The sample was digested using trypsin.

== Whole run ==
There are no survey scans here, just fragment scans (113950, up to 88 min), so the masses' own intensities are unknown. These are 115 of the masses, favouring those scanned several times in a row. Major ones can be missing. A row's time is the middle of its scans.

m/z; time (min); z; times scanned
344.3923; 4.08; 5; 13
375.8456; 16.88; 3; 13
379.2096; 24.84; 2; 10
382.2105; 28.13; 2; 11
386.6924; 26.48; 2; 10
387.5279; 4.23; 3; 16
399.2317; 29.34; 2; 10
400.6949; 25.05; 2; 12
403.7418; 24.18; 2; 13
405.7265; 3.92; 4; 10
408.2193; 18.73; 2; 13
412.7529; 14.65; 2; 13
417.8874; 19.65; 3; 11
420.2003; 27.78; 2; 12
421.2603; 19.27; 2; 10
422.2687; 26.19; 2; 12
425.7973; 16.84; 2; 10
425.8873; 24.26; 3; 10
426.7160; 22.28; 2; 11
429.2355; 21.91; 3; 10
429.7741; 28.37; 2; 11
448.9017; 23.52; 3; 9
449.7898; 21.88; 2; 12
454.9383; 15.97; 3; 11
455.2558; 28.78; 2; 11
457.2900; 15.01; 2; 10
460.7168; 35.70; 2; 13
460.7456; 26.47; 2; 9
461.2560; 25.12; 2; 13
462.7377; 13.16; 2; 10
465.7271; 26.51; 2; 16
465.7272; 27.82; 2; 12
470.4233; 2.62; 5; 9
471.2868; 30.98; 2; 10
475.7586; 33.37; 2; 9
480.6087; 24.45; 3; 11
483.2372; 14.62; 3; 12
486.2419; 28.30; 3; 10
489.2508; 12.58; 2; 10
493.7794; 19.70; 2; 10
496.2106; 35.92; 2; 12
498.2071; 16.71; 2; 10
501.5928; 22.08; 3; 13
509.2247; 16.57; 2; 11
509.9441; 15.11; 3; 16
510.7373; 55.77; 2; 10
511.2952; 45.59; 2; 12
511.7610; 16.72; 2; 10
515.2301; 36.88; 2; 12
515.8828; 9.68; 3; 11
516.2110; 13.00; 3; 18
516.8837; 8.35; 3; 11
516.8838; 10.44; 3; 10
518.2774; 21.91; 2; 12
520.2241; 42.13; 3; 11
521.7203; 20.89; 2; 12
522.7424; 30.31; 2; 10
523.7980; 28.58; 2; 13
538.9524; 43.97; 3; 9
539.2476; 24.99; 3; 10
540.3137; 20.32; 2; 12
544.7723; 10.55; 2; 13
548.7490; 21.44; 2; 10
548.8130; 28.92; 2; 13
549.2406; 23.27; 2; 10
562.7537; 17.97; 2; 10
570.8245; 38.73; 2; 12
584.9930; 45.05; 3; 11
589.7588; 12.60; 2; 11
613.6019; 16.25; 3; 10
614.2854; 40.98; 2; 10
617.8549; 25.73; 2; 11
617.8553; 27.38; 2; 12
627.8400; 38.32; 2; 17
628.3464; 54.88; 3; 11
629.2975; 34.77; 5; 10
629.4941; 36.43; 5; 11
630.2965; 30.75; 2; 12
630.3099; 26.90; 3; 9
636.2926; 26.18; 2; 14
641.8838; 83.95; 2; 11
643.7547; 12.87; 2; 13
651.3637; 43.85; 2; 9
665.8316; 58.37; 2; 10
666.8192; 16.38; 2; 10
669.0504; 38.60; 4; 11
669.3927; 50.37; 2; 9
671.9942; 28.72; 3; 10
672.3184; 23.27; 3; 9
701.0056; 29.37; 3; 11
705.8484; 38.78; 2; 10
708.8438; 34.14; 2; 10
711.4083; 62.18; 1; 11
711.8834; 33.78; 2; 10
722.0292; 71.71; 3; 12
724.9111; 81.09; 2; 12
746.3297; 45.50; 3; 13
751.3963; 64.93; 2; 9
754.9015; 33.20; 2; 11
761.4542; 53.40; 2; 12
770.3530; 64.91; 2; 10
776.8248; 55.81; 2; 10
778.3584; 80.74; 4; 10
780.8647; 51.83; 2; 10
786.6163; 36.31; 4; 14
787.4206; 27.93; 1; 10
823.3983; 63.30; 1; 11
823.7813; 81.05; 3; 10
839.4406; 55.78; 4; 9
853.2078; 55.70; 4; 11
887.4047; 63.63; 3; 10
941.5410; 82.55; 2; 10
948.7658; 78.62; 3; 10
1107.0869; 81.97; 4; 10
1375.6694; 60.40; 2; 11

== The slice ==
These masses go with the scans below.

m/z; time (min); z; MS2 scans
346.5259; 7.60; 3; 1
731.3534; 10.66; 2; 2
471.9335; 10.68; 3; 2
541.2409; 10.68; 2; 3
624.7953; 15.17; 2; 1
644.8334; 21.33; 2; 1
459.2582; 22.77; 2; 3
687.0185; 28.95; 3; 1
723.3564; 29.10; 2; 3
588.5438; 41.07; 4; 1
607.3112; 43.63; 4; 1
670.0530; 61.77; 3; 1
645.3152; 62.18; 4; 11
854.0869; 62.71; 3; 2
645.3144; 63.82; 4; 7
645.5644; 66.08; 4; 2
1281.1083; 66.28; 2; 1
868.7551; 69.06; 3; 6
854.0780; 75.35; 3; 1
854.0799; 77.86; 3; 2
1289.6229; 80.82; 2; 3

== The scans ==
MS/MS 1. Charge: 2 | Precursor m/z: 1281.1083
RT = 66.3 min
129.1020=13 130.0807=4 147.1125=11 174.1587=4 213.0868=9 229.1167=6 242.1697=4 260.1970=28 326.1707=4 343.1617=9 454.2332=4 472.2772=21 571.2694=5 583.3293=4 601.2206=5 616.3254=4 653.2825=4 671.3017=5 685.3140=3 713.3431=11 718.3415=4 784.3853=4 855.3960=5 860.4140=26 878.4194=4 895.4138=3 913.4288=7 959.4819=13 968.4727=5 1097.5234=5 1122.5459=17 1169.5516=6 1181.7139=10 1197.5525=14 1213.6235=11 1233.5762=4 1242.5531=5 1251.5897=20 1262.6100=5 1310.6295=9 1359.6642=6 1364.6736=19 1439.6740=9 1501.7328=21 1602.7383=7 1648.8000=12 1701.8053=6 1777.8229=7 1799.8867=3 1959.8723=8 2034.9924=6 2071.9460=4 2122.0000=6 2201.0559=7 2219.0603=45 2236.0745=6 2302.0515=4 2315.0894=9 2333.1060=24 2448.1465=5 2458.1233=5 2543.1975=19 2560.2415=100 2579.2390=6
Labelled peaks: 147.1125 [y1 +K], 260.1970 [y2 +I], 472.2772 [y4 +PD], 616.3254 [y6 +GS], 713.3431 [y7 +N[-17.0265]], 860.4140 [y8 +F], 959.4819 [y9 +V], 1122.5459 [y10 +Y], 1251.5897 [y11 +E], 1364.6736 [y12 +L], 1501.7328 [y13 +H], 1648.8000 [y14 +F], 1777.8229 [y15 +E], 2034.9924 [y18 +GSL], 2122.0000 [y19 +S], 2219.0603 [y20 +P], 2333.1060 [y21 +N], 2448.1465 [y22 +D], 229.1167 [b2 +LD], 343.1617 [b3 +N], 671.3017 [b7], 784.3853 [b8 +L], 913.4288 [b9 +E], 1197.5525 [b11 +FH], 1310.6295 [b12 +L], 1439.6740 [b13 +E], 1602.7383 [b14 +Y], 1701.8053 [b15 +V], 2302.0515 [b21], 129.1020 [y1-H2O], 1233.5762 [y11-H2O], 2201.0559 [y20-H2O], 2315.0894 [y21-H2O], 653.2825 [b7-H2O], 895.4138 [b9-H2O], 2071.9460 [b19-H2O], 1169.5516 [a11], 213.0868 [int. PD], 326.1707 [int. PDI], 571.2694 [int. PSGSLE]
Best hit: LDNPSGSLEFHLEYVFN[-17.0265]GSPDIK (prob. 0.75)

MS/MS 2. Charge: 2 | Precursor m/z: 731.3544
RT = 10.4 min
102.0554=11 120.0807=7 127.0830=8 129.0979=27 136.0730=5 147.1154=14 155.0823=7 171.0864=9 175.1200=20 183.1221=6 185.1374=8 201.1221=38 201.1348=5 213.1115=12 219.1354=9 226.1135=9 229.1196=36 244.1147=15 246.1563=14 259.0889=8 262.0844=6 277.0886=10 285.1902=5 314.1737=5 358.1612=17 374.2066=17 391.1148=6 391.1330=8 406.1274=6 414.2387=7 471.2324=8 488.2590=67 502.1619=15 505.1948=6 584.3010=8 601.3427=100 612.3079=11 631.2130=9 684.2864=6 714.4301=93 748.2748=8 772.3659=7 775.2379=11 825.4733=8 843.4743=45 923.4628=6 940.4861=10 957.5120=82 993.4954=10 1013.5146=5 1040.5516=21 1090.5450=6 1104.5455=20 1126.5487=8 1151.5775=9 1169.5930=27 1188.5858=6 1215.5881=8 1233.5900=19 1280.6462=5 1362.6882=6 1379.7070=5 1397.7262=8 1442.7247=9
Labelled peaks: 175.1200 [y1 +R], 246.1563 [y2 +A], 488.2590 [y4 +NQ], 601.3427 [y5 +I], 714.4301 [y6 +I], 843.4743 [y7 +E], 957.5120 [y8 +N], 1104.5455 [y9 +M[+15.9949]], 1233.5900 [y10 +E], 229.1196 [b2 +VE], 358.1612 [b3 +E], 505.1948 [b4 +M[+15.9949]], 748.2748 [b6 +NE], 471.2324 [y4-NH3], 940.4861 [y8-NH3], 1040.5516 [y9-CH4SO], 1169.5930 [y10-CH4SO], 1215.5881 [y10-H2O], 684.2864 [b6-CH4SO], 201.1221 [a2], 262.0844 [int. M[+15.9949]N], 406.1274 [int. EEM[+15.9949]], 102.0554 [E immonium]
Best hit: VEEM[+15.9949]NEIINQAR (prob. 0.99)

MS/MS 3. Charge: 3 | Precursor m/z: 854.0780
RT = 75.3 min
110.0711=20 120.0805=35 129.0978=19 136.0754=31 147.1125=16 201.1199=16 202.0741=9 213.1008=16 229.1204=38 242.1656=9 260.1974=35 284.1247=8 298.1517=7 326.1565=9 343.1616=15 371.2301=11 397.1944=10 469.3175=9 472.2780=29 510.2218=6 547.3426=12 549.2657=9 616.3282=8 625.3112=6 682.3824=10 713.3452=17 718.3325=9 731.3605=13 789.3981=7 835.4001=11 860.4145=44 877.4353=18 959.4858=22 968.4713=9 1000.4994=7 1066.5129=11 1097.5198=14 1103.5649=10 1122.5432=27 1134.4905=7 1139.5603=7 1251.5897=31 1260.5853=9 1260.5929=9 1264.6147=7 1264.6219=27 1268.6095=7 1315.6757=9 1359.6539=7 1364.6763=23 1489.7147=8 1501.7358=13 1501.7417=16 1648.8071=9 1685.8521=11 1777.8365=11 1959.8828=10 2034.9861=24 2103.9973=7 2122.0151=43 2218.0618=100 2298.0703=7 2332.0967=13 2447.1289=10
Labelled peaks: 147.1125 [y1 +K], 260.1974 [y2 +I], 472.2780 [y4 +PD], 616.3282 [y6 +GS], 877.4353 [y8 +FN], 1139.5603 [y10 +YV], 1268.6095 [y11 +E], 2218.0618 [y20], 2332.0967 [y21 +N], 2447.1289 [y22 +D], 229.1204 [b2 +LD], 343.1616 [b3 +N], 713.3452 [y7-NH3], 860.4145 [y8-NH3], 959.4858 [y9-NH3], 1122.5432 [y10-NH3], 1251.5897 [y11-NH3], 1364.6763 [y12-NH3], 1501.7358 [y13-NH3], 1648.8071 [y14-NH3], 1777.8365 [y15-NH3], 2103.9973 [y19-NH3], 510.2218 [b5-NH3], 201.1199 [a2], 110.0711 [H immonium], 120.0805 [F immonium], 136.0754 [Y immonium]
Best hit: LDNPSGS[-18.0106]LEFHLEYVFNGSPDIK (prob. 0.20); or LDNPS[-18.0106]GSLEFHLEYVFNGSPDIK (prob. 0.15)

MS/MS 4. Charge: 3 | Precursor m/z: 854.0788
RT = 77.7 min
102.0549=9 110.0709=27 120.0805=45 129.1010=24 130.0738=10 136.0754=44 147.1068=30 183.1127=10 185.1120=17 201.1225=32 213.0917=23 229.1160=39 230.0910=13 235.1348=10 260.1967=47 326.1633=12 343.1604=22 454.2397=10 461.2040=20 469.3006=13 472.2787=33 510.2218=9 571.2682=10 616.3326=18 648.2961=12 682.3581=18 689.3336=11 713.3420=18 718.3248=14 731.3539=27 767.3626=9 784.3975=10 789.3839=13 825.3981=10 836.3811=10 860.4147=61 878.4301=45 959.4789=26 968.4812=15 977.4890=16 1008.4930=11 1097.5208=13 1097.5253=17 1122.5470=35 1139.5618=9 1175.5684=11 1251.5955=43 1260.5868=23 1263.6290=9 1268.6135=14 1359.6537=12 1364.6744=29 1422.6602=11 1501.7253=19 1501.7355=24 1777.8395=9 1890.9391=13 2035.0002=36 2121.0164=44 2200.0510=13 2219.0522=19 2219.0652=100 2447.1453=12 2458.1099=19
Labelled peaks: 260.1967 [y2 +IK], 472.2787 [y4 +PD], 616.3326 [y6 +GS], 1139.5618 [y10], 1268.6135 [y11 +E], 2121.0164 [y19], 2447.1453 [y22 +DNP], 229.1160 [b2 +LD], 343.1604 [b3 +N], 129.1010 [y1-H2O], 713.3420 [y7-NH3], 860.4147 [y8-NH3], 959.4789 [y9-NH3], 1122.5470 [y10-NH3], 1251.5955 [y11-NH3], 1364.6744 [y12-NH3], 682.3581 [y12-H2O^2], 1501.7355 [y13-NH3], 1777.8395 [y15-NH3], 1890.9391 [y16-NH3], 1008.4930 [y18-H2O^2], 2200.0510 [y20-H2O], 510.2218 [b5-NH3], 201.1225 [a2], 183.1127 [int. S[-18.0106]L], 102.0549 [E immonium], 110.0709 [H immonium], 120.0805 [F immonium], 136.0754 [Y immonium]
Best hit: LDNPSGS[-18.0106]LEFHLEYVFNGSPDIK (prob. 0.20); or LDNPS[-18.0106]GSLEFHLEYVFNGSPDIK (prob. 0.15); or LDNPSGSLE[-18.0106]FHLEYVFNGSPDIK (prob. 0.05)

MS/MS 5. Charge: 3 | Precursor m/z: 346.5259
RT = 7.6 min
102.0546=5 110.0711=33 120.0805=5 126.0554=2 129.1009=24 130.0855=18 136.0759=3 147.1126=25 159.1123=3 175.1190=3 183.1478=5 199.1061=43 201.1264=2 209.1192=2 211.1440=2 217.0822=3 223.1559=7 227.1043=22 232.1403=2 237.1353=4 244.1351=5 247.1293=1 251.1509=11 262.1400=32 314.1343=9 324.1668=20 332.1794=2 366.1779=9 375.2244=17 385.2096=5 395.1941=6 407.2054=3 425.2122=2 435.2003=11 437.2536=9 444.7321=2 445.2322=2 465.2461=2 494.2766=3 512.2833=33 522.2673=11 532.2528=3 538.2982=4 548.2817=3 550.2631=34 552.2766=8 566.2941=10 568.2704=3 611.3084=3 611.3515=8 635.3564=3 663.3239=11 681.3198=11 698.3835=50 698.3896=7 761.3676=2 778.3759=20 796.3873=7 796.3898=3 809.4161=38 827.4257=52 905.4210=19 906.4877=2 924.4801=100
Labelled peaks: 147.1126 [y1 +K], 262.1400 [y2 +D], 375.2244 [y3 +I], 512.2833 [y4 +H], 611.3515 [y5 +V], 698.3835 [y6 +S], 827.4257 [y7 +E], 924.4801 [y8 +P], 211.1440 [b2 +LP], 332.1794 [b6^2], 129.1009 [y1-H2O], 130.0855 [y1-NH3], 494.2766 [y4-H2O], 809.4161 [y7-H2O], 183.1478 [a2], 199.1061 [int. PE-CO], 217.0822 [int. ES], 223.1559 [int. HI-CO], 227.1043 [int. PE], 237.1353 [int. VH], 251.1509 [int. HI], 314.1343 [int. PES], 324.1668 [int. SVH], 366.1779 [int. HID], 437.2536 [int. SVHI], 465.2461 [int. VHID], 550.2631 [int. PESVH], 102.0546 [E immonium], 110.0711 [H immonium]
Best hit: LPESVHIDK (prob. 0.99)

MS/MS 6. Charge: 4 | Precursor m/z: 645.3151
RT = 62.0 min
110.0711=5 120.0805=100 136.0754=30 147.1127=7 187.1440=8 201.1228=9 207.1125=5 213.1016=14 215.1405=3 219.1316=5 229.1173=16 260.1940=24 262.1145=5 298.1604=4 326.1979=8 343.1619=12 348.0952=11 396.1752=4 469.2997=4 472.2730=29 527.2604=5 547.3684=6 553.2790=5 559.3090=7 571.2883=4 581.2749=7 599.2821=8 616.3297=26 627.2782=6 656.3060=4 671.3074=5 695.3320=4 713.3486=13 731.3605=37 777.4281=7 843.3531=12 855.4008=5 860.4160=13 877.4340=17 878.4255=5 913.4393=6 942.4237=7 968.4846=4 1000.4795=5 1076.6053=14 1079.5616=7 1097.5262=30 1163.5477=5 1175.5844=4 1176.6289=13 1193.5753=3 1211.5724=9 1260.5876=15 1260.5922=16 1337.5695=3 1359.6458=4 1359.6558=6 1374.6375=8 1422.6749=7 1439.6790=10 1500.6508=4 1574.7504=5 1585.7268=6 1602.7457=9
Labelled peaks: 147.1127 [y1 +K], 260.1940 [y2 +I], 472.2730 [y4 +PD], 559.3090 [y5 +S], 616.3297 [y6 +G], 877.4340 [y8 +FN], 1175.5844 [y21^2], 229.1173 [b2 +LD], 343.1619 [b3 +N], 671.3074 [b7], 913.4393 [b9 +LE], 599.2821 [b11^2 +FH], 1439.6790 [b13 +LE], 1602.7457 [b14 +Y], 713.3486 [y7-NH3], 860.4160 [y8-NH3], 1422.6749 [b13-NH3], 1585.7268 [b14-NH3], 201.1228 [a2], 1574.7504 [a14], 527.2604 [int. LEFH], 110.0711 [H immonium], 120.0805 [F immonium], 136.0754 [Y immonium]
Best hit: LDNPSGSLEFHLEYVFNGSPDIK (prob. 0.99)

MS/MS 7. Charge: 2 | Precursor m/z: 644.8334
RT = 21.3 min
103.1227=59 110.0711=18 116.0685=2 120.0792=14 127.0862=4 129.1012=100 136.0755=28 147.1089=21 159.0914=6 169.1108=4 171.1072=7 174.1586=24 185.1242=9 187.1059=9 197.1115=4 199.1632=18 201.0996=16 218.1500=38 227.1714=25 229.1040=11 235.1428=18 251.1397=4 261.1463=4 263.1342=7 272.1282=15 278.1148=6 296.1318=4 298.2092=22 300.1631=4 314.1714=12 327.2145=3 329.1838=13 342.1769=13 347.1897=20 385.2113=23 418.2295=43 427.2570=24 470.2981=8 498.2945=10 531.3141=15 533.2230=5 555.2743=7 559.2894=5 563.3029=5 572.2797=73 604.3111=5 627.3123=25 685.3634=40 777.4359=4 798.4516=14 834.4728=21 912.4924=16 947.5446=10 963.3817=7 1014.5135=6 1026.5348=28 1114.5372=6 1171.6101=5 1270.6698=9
Labelled peaks: 572.2797 [y5], 685.3634 [y6 +L], 798.4516 [y7 +L], 912.4924 [y8 +N], 1026.5348 [y9 +N], 604.3111 [b5], 235.1428 [a2], 342.1769 [int. NNL], 136.0755 [Y immonium]
Best hit: VYNNLLPEGNR (prob. 0.99)

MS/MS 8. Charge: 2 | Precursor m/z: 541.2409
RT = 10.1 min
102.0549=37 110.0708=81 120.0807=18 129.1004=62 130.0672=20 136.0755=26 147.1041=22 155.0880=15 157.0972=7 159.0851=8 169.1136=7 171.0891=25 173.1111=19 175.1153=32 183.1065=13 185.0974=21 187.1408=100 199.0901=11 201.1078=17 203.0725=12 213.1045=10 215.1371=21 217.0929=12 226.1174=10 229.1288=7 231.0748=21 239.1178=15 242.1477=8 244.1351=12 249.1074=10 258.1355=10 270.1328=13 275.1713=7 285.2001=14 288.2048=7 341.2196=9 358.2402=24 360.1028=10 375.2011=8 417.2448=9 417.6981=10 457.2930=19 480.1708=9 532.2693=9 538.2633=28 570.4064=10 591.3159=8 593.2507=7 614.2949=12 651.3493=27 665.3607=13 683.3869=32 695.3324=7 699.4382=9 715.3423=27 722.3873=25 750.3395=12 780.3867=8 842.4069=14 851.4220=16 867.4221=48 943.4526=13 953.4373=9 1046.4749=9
Labelled peaks: 375.2011 [y3 +AER], 538.2633 [y4 +Y], 651.3493 [y5 +L], 722.3873 [y6 +A], 851.4220 [y7 +E], 360.1028 [b3 +DDE], 417.6981 [y7-NH3^2], 102.0549 [E immonium], 136.0755 [Y immonium]
Best hit: DDEALYAER (prob. 0.90)

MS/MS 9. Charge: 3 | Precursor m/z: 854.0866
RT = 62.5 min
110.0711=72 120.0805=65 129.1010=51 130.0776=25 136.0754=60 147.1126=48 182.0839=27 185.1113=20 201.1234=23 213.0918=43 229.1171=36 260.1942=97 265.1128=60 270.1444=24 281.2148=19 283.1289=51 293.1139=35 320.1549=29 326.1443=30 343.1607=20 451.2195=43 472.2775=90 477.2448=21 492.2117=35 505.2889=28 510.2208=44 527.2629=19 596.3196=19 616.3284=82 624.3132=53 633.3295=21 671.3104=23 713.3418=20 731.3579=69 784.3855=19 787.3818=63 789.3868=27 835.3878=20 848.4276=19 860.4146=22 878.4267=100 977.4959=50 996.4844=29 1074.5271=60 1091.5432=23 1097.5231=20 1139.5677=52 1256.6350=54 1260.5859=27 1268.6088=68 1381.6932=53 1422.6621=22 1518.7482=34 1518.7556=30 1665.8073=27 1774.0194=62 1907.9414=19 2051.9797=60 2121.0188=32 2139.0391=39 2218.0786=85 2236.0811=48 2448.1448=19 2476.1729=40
Labelled peaks: none made
Best hit: unassigned

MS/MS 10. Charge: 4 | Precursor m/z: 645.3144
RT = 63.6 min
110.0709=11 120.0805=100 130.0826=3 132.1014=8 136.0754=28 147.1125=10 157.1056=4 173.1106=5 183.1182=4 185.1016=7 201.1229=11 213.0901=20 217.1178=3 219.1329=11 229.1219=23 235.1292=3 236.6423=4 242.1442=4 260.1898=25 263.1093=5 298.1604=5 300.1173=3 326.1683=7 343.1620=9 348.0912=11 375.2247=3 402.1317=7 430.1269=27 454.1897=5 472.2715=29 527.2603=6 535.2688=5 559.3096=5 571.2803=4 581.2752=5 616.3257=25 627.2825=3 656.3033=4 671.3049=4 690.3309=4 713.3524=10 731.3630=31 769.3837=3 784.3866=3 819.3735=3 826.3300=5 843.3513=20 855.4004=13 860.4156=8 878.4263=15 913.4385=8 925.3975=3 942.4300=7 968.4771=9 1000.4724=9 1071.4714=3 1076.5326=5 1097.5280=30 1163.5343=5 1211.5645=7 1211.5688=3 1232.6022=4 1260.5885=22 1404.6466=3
The same precursor as scan 6, but 2 min later. The peaks in common include scan 6's b2, b3, b7, b9, y1, y4, y5 and y6.
Labelled peaks: 147.1125 [y1 +K], 375.2247 [y3 +DI], 472.2715 [y4 +P], 236.6423 [y4^2], 559.3096 [y5 +S], 616.3257 [y6 +G], 229.1219 [b2 +LD], 343.1620 [b3 +N], 671.3049 [b7], 784.3866 [b8 +L], 913.4385 [b9 +E], 713.3524 [y7-NH3], 860.4156 [y8-NH3], 201.1229 [a2], 300.1173 [int. SPD], 527.2603 [int. LEFH], 110.0709 [H immonium], 120.0805 [F immonium], 136.0754 [Y immonium]
Best hit: LDNPSGSLEFHLEYVFNGSPDIK (prob. 0.90)

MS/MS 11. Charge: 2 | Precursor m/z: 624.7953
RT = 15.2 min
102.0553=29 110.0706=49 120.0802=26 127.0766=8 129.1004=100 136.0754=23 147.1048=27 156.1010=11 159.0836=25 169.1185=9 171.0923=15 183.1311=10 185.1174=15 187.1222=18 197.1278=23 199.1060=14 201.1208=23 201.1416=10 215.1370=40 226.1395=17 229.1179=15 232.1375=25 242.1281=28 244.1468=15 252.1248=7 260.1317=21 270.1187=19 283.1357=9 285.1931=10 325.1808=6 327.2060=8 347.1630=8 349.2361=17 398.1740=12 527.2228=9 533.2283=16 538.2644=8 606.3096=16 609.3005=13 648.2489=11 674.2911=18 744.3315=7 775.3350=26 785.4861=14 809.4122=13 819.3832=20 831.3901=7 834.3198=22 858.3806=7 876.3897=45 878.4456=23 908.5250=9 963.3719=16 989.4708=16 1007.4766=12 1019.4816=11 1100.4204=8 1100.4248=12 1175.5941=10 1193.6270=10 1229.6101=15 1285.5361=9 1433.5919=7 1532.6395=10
Labelled peaks: 270.1187 [y2 +HN], 398.1740 [y4 +GA], 527.2228 [y5 +E], 674.2911 [y6 +F], 775.3350 [y7 +T], 876.3897 [y8 +T], 989.4708 [y9 +L], 858.3806 [y8-H2O], 102.0553 [E immonium], 110.0706 [H immonium], 120.0802 [F immonium]
Best hit: TGTLTTFEGAHN (prob. 0.99)

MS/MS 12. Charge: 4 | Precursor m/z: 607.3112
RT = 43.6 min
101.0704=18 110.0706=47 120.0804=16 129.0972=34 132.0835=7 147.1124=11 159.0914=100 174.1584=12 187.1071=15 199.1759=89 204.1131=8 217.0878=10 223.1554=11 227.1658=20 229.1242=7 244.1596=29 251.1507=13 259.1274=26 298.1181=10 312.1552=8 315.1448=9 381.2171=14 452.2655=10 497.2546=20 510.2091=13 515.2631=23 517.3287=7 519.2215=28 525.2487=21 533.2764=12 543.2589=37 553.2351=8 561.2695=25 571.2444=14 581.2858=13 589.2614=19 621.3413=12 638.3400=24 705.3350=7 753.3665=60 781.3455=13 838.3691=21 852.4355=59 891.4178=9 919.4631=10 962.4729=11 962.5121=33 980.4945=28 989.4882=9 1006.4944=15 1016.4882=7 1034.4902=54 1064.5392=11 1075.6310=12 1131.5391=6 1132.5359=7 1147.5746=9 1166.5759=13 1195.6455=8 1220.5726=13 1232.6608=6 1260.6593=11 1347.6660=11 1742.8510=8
Labelled peaks: 147.1124 [y1 +K], 452.2655 [y4 +AHP], 638.3400 [y5 +W], 753.3665 [y6 +D], 852.4355 [y7 +V], 980.4945 [y8 +Q], 1166.5759 [y9 +W], 1742.8510 [y15], 1064.5392 [b10], 1260.6593 [b12 +PV], 962.4729 [y8-H2O], 1232.6608 [a12], 510.2091 [int. DWAH], 101.0704 [Q immonium], 110.0706 [H immonium], 159.0914 [W immonium]
Best hit: LIDTLQGHEGPVWQVDWAHPK (prob. 0.99)

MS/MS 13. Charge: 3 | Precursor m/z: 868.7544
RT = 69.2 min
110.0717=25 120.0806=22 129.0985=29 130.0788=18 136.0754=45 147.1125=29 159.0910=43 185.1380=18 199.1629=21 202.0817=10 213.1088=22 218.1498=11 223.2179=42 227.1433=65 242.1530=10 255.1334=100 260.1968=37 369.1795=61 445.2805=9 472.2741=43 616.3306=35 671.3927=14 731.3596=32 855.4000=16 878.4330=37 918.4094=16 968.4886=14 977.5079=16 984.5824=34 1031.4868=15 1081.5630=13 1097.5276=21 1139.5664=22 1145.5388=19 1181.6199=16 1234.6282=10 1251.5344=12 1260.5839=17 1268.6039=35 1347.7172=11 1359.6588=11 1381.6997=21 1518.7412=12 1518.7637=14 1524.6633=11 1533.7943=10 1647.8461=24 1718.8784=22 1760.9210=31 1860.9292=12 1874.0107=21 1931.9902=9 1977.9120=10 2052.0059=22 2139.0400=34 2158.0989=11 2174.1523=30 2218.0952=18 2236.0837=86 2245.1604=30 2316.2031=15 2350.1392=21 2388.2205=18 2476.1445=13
Against scan 6, this peptide measures about 26.01 Da heavier. Shared peaks include scan 6's y1, y2, y4 and y6. Moved by the same mass: scan 6's b2 to 255.1334, b3 to 369.1795.
Labelled peaks: 147.1125 [y1 +K], 260.1968 [y2 +I], 472.2741 [y4 +PD], 616.3306 [y6 +GS], 1139.5664 [y10], 1268.6039 [y11 +E], 1381.6997 [y12 +L], 1518.7637 [y13 +H], 2052.0059 [y18], 2139.0400 [y19 +S], 2236.0837 [y20 +P], 2350.1392 [y21 +N], 255.1334 [b2 +[+26.0157]-LD], 369.1795 [b3 +N], 2218.0952 [y20-H2O], 110.0717 [H immonium], 120.0806 [F immonium], 136.0754 [Y immonium]
Best hit: [+26.0157]-LDNPSGSLEFHLEYVFNGSPDIK (prob. 0.90)

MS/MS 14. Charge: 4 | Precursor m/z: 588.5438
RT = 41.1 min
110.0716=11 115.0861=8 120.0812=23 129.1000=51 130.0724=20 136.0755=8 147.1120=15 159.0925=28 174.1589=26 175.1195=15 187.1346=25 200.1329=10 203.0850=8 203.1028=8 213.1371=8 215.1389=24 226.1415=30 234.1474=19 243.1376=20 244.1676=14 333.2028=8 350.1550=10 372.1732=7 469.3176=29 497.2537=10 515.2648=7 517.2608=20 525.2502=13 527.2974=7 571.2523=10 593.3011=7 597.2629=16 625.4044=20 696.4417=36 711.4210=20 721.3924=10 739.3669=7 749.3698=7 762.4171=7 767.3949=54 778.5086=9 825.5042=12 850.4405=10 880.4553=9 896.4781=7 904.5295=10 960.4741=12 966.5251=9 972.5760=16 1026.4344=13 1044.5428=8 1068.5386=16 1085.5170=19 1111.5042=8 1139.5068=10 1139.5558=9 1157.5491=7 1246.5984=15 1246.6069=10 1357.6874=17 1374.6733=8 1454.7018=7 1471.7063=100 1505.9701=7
Labelled peaks: 147.1120 [y1 +K], 234.1474 [y2 +S], 721.3924 [y7], 850.4405 [y8 +E], 1246.5984 [y12], 1374.6733 [y13 +Q], 1471.7063 [y14 +P], 597.2629 [b6], 880.4553 [b9 +LGL], 215.1389 [y4-NH3^2], 1157.5491 [y11-H2O], 1454.7018 [y14-NH3], 749.3698 [b8-H2O], 110.0716 [H immonium]
Best hit: THDVSGLGLPQAMGHEMSGIVSK (prob. 0.90)

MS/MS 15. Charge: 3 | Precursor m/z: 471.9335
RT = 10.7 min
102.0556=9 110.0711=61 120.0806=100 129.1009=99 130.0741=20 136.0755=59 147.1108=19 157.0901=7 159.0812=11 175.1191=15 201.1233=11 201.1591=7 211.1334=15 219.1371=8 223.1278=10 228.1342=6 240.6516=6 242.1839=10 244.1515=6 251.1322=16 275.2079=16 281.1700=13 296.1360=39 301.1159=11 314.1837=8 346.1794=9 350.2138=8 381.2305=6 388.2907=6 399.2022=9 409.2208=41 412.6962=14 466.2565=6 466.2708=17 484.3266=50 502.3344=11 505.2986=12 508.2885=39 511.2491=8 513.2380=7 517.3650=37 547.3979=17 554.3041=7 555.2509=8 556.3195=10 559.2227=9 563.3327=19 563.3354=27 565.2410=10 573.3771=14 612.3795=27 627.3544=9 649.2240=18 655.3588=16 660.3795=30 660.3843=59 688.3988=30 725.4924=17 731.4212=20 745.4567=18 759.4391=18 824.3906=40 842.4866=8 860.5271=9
Labelled peaks: 147.1108 [y1 +K], 275.2079 [y2 +K], 388.2907 [y3 +I], 502.3344 [y4 +N], 573.3771 [y5 +A], 688.3988 [y6 +D], 759.4391 [y7 +A], 296.1360 [b3 +SAH], 409.2208 [b4 +L], 508.2885 [b5 +V], 655.3588 [b6 +F], 129.1009 [y1-H2O], 484.3266 [y4-H2O], 466.2565 [parent-NH3^3], 301.1159 [int. DAN], 110.0711 [H immonium], 120.0806 [F immonium]
Best hit: SAHLVFADANIKK (prob. 0.99)

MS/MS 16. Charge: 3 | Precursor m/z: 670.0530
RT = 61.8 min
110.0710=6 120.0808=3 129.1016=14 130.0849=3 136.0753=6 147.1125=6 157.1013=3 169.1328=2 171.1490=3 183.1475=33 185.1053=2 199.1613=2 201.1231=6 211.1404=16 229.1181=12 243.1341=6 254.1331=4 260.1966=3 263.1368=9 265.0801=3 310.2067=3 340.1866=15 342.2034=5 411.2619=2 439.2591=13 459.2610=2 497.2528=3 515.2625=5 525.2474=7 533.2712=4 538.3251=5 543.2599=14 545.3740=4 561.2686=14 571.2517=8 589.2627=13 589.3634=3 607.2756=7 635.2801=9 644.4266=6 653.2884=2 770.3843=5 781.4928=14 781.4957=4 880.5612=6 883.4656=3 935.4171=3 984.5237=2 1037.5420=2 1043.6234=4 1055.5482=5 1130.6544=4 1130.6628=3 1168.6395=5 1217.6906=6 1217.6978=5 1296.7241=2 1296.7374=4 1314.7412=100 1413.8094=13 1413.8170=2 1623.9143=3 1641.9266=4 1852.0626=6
Labelled peaks: 147.1125 [y1 +K], 260.1966 [y2 +L], 644.4266 [y6], 781.4928 [y7 +H], 880.5612 [y8 +V], 1043.6234 [y9 +Y], 1130.6544 [y10 +S], 1217.6906 [y11 +S], 1314.7412 [y12 +P], 1413.8094 [y13 +V], 1641.9266 [y15 +EV], 1852.0626 [y17 +PI], 130.0849 [y1-NH3], 1296.7374 [y12-H2O], 1623.9143 [y15-H2O], 129.1016 [a2], 201.1231 [int. EV-CO], 229.1181 [int. EV], 243.1341 [int. IE], 263.1368 [int. YV], 340.1866 [int. PIE], 342.2034 [int. IEV], 538.3251 [int. PIEVV], 110.0710 [H immonium], 136.0753 [Y immonium]
Best hit: GVPIEVVPSSYVHVLTALK (prob. 0.99)

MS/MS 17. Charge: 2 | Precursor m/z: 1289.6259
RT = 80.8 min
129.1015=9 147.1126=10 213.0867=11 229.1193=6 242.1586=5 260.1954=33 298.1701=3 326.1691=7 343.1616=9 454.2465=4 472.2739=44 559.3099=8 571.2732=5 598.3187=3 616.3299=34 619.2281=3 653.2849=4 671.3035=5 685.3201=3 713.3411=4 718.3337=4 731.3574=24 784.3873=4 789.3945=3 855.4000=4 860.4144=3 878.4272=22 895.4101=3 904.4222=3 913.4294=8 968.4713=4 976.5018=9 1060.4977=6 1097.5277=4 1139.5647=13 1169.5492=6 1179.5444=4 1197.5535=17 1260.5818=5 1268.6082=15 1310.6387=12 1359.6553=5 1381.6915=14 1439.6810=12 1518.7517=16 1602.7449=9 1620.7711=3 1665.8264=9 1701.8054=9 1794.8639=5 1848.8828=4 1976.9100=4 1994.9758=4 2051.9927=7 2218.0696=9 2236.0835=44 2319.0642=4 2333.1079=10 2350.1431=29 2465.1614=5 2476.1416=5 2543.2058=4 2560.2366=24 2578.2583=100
Same neutral mass as scan 6, in a different charge state, but 19 min later. The peaks in common include that scan's b9, b13, b14, y1, y2, y4, y5 and y6.
Labelled peaks: 147.1126 [y1 +K], 260.1954 [y2 +I], 472.2739 [y4 +PD], 559.3099 [y5 +S], 616.3299 [y6 +G], 976.5018 [y9 +VFN], 1139.5647 [y10 +Y], 1268.6082 [y11 +E], 1381.6915 [y12 +L], 1518.7517 [y13 +H], 1665.8264 [y14 +F], 1794.8639 [y15 +E], 1994.9758 [y17 +SL], 2051.9927 [y18 +G], 2236.0835 [y20 +PS], 2350.1431 [y21 +N], 2465.1614 [y22 +D], 229.1193 [b2 +LD], 343.1616 [b3 +N], 671.3035 [b7], 784.3873 [b8 +L], 913.4294 [b9 +E], 1060.4977 [b10 +F], 1197.5535 [b11 +H], 1310.6387 [b12 +L], 1439.6810 [b13 +E], 1602.7449 [b14 +Y], 1701.8054 [b15 +V], 1848.8828 [b16 +F], 2319.0642 [b21], 129.1015 [y1-H2O], 598.3187 [y6-H2O], 713.3411 [y7-NH3], 860.4144 [y8-NH3], 2218.0696 [y20-H2O], 2333.1079 [y21-NH3], 653.2849 [b7-H2O], 895.4101 [b9-H2O], 1179.5444 [b11-H2O], 2578.2583 [parent], 213.0867 [int. PD], 326.1691 [int. PDI], 571.2732 [int. PSGSLE]
Best hit: LDNPSGSLEFHLEYVFNGSPDIK (prob. 0.99)

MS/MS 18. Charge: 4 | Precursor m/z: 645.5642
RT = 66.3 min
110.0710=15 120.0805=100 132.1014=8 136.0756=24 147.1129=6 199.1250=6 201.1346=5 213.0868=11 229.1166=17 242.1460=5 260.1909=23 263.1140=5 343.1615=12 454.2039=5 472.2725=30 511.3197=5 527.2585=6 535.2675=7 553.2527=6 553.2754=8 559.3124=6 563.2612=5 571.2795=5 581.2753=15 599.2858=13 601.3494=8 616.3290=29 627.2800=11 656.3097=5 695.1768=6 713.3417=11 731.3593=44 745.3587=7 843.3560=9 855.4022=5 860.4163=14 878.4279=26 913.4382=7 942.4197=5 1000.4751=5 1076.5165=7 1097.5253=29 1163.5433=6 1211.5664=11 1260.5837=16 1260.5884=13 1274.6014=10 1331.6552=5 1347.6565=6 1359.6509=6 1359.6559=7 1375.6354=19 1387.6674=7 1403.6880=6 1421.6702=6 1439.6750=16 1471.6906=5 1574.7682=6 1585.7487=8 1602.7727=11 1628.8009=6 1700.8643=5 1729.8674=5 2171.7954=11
Against scan 17, the neutral mass is about 0.99 Da heavier. The peaks in common include that scan's b3, b9, b13, b14, y1, y4, y5 and y6.
Labelled peaks: 147.1129 [y1 +K], 472.2725 [y4 +PDI], 559.3124 [y5 +S], 616.3290 [y6 +G], 731.3593 [y7 +N[+0.9840]], 878.4279 [y8 +F], 229.1166 [b2 +LD], 343.1615 [b3 +N], 913.4382 [b9], 599.2858 [b11^2 +FH], 1439.6750 [b13 +LE], 1602.7727 [b14 +Y], 713.3417 [y7-H2O], 860.4163 [y8-H2O], 1421.6702 [b13-H2O], 213.0868 [int. PD], 527.2585 [int. LEFH], 110.0710 [H immonium], 120.0805 [F immonium], 136.0756 [Y immonium]
Best hit: LDNPSGSLEFHLEYVFN[+0.9840]GSPDIK (prob. 0.99)

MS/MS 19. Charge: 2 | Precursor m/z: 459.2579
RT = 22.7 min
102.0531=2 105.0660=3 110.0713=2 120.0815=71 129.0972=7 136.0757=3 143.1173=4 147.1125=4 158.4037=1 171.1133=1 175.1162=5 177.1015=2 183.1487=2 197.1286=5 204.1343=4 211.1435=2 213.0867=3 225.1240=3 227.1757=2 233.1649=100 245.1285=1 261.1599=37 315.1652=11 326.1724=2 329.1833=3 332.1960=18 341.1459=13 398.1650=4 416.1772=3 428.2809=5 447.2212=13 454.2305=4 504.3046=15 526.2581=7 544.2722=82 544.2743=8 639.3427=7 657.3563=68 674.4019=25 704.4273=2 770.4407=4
Labelled peaks: 147.1125 [y1 +K], 204.1343 [y2 +G], 332.1960 [y3 +Q], 447.2212 [y4 +D], 544.2722 [y5 +P], 657.3563 [y6 +L], 329.1833 [y6^2], 770.4407 [y7 +I], 261.1599 [b2 +FI], 315.1652 [y3-NH3], 526.2581 [y5-H2O], 639.3427 [y6-H2O], 233.1649 [a2], 183.1487 [int. LP-CO], 211.1435 [int. LP], 213.0867 [int. PD], 227.1757 [int. IL], 326.1724 [int. LPD], 341.1459 [int. PDQ], 398.1650 [int. PDQG], 454.2305 [int. LPDQ], 120.0815 [F immonium]
Best hit: FILPDQGK (prob. 0.99)

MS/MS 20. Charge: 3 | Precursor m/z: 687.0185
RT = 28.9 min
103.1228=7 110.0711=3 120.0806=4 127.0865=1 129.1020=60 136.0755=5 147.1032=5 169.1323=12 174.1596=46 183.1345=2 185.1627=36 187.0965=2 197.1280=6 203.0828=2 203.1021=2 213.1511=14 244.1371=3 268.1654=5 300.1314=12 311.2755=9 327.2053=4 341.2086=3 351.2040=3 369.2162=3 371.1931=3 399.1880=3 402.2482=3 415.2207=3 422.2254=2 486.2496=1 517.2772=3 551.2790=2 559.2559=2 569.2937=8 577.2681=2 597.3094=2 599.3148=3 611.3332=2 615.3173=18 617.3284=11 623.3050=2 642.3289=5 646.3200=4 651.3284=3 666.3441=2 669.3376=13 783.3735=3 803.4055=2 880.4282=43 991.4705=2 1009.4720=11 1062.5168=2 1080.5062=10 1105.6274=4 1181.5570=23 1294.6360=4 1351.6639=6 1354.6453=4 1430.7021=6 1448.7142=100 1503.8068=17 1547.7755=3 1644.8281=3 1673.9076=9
Labelled peaks: 402.2482 [y3 +NLR], 517.2772 [y4 +D], 646.3200 [y5 +E], 783.3735 [y6 +H], 880.4282 [y7 +P], 1009.4720 [y8 +E], 1080.5062 [y9 +A], 1181.5570 [y10 +T], 1294.6360 [y11 +I], 1351.6639 [y12 +G], 1448.7142 [y13 +P], 1547.7755 [y14 +V], 1644.8281 [y15 +P], 415.2207 [b4], 611.3332 [b6 +PV], 991.4705 [y8-H2O], 1062.5168 [y9-H2O], 1430.7021 [y13-H2O], 185.1627 [a2], 169.1323 [int. PV-CO], 197.1280 [int. PV], 268.1654 [int. PGI], 351.2040 [int. PVPG], 369.2162 [int. PGIT], 399.1880 [int. VSDP], 569.2937 [int. PGITAE], 110.0711 [H immonium]
Best hit: LVSDPVPGITAEPHEDNLR (prob. 0.99)

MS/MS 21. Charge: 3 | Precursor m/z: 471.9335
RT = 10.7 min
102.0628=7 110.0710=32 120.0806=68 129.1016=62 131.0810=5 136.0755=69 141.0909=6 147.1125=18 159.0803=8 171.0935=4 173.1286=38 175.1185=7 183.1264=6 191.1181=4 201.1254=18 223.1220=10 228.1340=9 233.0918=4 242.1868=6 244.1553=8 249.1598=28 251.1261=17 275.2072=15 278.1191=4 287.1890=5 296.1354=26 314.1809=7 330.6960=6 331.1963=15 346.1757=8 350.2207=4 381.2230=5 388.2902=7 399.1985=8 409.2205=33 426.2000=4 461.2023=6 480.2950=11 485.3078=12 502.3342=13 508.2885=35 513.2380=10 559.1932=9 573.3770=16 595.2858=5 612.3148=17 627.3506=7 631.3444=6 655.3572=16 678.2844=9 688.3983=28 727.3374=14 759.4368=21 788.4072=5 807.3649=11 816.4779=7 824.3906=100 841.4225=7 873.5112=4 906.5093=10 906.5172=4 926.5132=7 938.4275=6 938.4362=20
The same precursor as scan 15 and at about the same time. The peaks in common include scan 15's b6, y1, y2, y3, y4, y5, y6 and y7.
Labelled peaks: 147.1125 [y1 +K], 275.2072 [y2 +K], 388.2902 [y3 +I], 502.3342 [y4 +N], 573.3770 [y5 +A], 287.1890 [y5^2], 688.3983 [y6 +D], 759.4368 [y7 +A], 906.5093 [y8 +F], 296.1354 [b3 +SAH], 409.2205 [b4 +L], 508.2885 [b5 +V], 655.3572 [b6 +F], 841.4225 [b8 +AD], 129.1016 [y1-H2O], 485.3078 [y4-NH3], 131.0810 [a2], 381.2230 [a4], 480.2950 [a5], 350.2207 [int. HLV], 110.0710 [H immonium], 120.0806 [F immonium]
Best hit: SAHLVFADANIKK (prob. 0.99)
Looks chimeric with: IYSLNPDVNHDK [z=3] - 399.1985 [y3], 513.2380 [y4], 612.3148 [y5], 727.3374 [y6], 824.3906 [y7], 938.4362 [y8]

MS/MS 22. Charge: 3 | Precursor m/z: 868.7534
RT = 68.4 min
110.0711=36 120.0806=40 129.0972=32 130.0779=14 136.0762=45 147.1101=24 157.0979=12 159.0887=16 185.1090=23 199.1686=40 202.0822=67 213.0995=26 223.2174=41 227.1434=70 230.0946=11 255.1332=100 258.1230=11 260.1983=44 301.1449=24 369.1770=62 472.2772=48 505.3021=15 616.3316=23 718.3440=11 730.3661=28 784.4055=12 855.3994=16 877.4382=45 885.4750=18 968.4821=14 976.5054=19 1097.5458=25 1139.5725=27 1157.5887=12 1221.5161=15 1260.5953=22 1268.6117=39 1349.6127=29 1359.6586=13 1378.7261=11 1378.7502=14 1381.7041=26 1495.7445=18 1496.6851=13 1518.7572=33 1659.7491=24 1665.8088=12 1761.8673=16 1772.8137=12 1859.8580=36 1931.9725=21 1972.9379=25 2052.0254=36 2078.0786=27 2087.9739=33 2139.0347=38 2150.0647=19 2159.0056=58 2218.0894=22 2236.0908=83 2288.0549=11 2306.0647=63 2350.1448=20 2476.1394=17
Same precursor as scan 13. The peaks in common include scan 13's y10, y11, y12, y13, y18, y19, y20 and y21.
Labelled peaks: 147.1101 [y1 +K], 260.1983 [y2 +I], 472.2772 [y4 +PD], 616.3316 [y6 +GS], 730.3661 [y7 +N], 877.4382 [y8 +F], 976.5054 [y9 +V], 1139.5725 [y10 +Y], 1268.6117 [y11 +E], 1381.7041 [y12 +L], 1518.7572 [y13 +H], 1665.8088 [y14 +F], 2052.0254 [y18], 2139.0347 [y19 +S], 2236.0908 [y20 +P], 2350.1448 [y21 +N], 255.1332 [b2 +[+26.0157]-LD], 369.1770 [b3 +N], 2218.0894 [y20-H2O], 855.3994 [b15-H2O^2], 227.1434 [a2], 110.0711 [H immonium], 120.0806 [F immonium], 136.0762 [Y immonium]
Best hit: [+26.0157]-LDNPSGSLEFHLEYVFNGSPDIK (prob. 0.90)

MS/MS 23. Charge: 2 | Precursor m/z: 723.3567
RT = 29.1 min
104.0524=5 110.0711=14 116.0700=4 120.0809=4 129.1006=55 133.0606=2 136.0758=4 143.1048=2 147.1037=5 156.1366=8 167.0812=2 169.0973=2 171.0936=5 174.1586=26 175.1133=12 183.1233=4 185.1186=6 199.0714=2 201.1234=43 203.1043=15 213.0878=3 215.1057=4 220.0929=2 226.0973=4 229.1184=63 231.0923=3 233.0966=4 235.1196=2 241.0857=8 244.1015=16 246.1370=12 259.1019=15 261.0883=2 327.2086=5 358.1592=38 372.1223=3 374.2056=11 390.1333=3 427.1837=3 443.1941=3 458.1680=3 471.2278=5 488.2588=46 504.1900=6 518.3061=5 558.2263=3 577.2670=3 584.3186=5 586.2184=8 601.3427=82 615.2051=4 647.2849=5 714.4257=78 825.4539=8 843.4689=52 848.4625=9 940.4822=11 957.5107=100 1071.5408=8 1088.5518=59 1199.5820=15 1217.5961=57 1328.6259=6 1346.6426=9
Relative to scan 2, the neutral mass is about 16.00 Da lighter. The peaks in common include that scan's b2, b3, y4, y5, y6, y7 and y8. Moved by the same mass: that scan's y9 to 1088.5518, y10 to 1217.5961.
Labelled peaks: 488.2588 [y4], 601.3427 [y5 +I], 714.4257 [y6 +I], 843.4689 [y7 +E], 957.5107 [y8 +N], 1088.5518 [y9 +M], 1217.5961 [y10 +E], 1346.6426 [y11 +E], 229.1184 [b2 +VE], 358.1592 [b3 +E], 471.2278 [y4-NH3], 584.3186 [y5-NH3], 825.4539 [y7-H2O], 940.4822 [y8-NH3], 1199.5820 [y10-H2O], 1328.6259 [y11-H2O], 586.2184 [b5-NH3], 201.1234 [a2], 233.0966 [int. EM-CO], 261.0883 [int. EM], 372.1223 [int. EEM-H2O], 390.1333 [int. EEM], 104.0524 [M immonium]
Best hit: VEEMNEIINQAR (prob. 0.99)

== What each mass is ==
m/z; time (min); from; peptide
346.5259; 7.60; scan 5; LPESVHIDK
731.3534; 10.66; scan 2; VEEM[+15.9949]NEIINQAR
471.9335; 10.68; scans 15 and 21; SAHLVFADANIKK
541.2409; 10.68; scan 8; DDEALYAER
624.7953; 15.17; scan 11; TGTLTTFEGAHN
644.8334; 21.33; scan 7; VYNNLLPEGNR
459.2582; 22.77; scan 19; FILPDQGK
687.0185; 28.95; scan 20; LVSDPVPGITAEPHEDNLR
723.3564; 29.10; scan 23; VEEMNEIINQAR
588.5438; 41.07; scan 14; THDVSGLGLPQAMGHEMSGIVSK
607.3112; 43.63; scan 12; LIDTLQGHEGPVWQVDWAHPK
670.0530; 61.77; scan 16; GVPIEVVPSSYVHVLTALK
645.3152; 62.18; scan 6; LDNPSGSLEFHLEYVFNGSPDIK
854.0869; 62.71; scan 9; unassigned
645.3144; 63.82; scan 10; LDNPSGSLEFHLEYVFNGSPDIK
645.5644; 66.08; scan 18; LDNPSGSLEFHLEYVFN[+0.9840]GSPDIK
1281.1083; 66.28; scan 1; LDNPSGSLEFHLEYVFN[-17.0265]GSPDIK (uncertain)
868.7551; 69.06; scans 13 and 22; [+26.0157]-LDNPSGSLEFHLEYVFNGSPDIK
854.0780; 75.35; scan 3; LDNPSGS[-18.0106]LEFHLEYVFNGSPDIK (only a guess)
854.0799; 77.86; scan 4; LDNPSGS[-18.0106]LEFHLEYVFNGSPDIK (only a guess)
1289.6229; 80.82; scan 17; LDNPSGSLEFHLEYVFNGSPDIK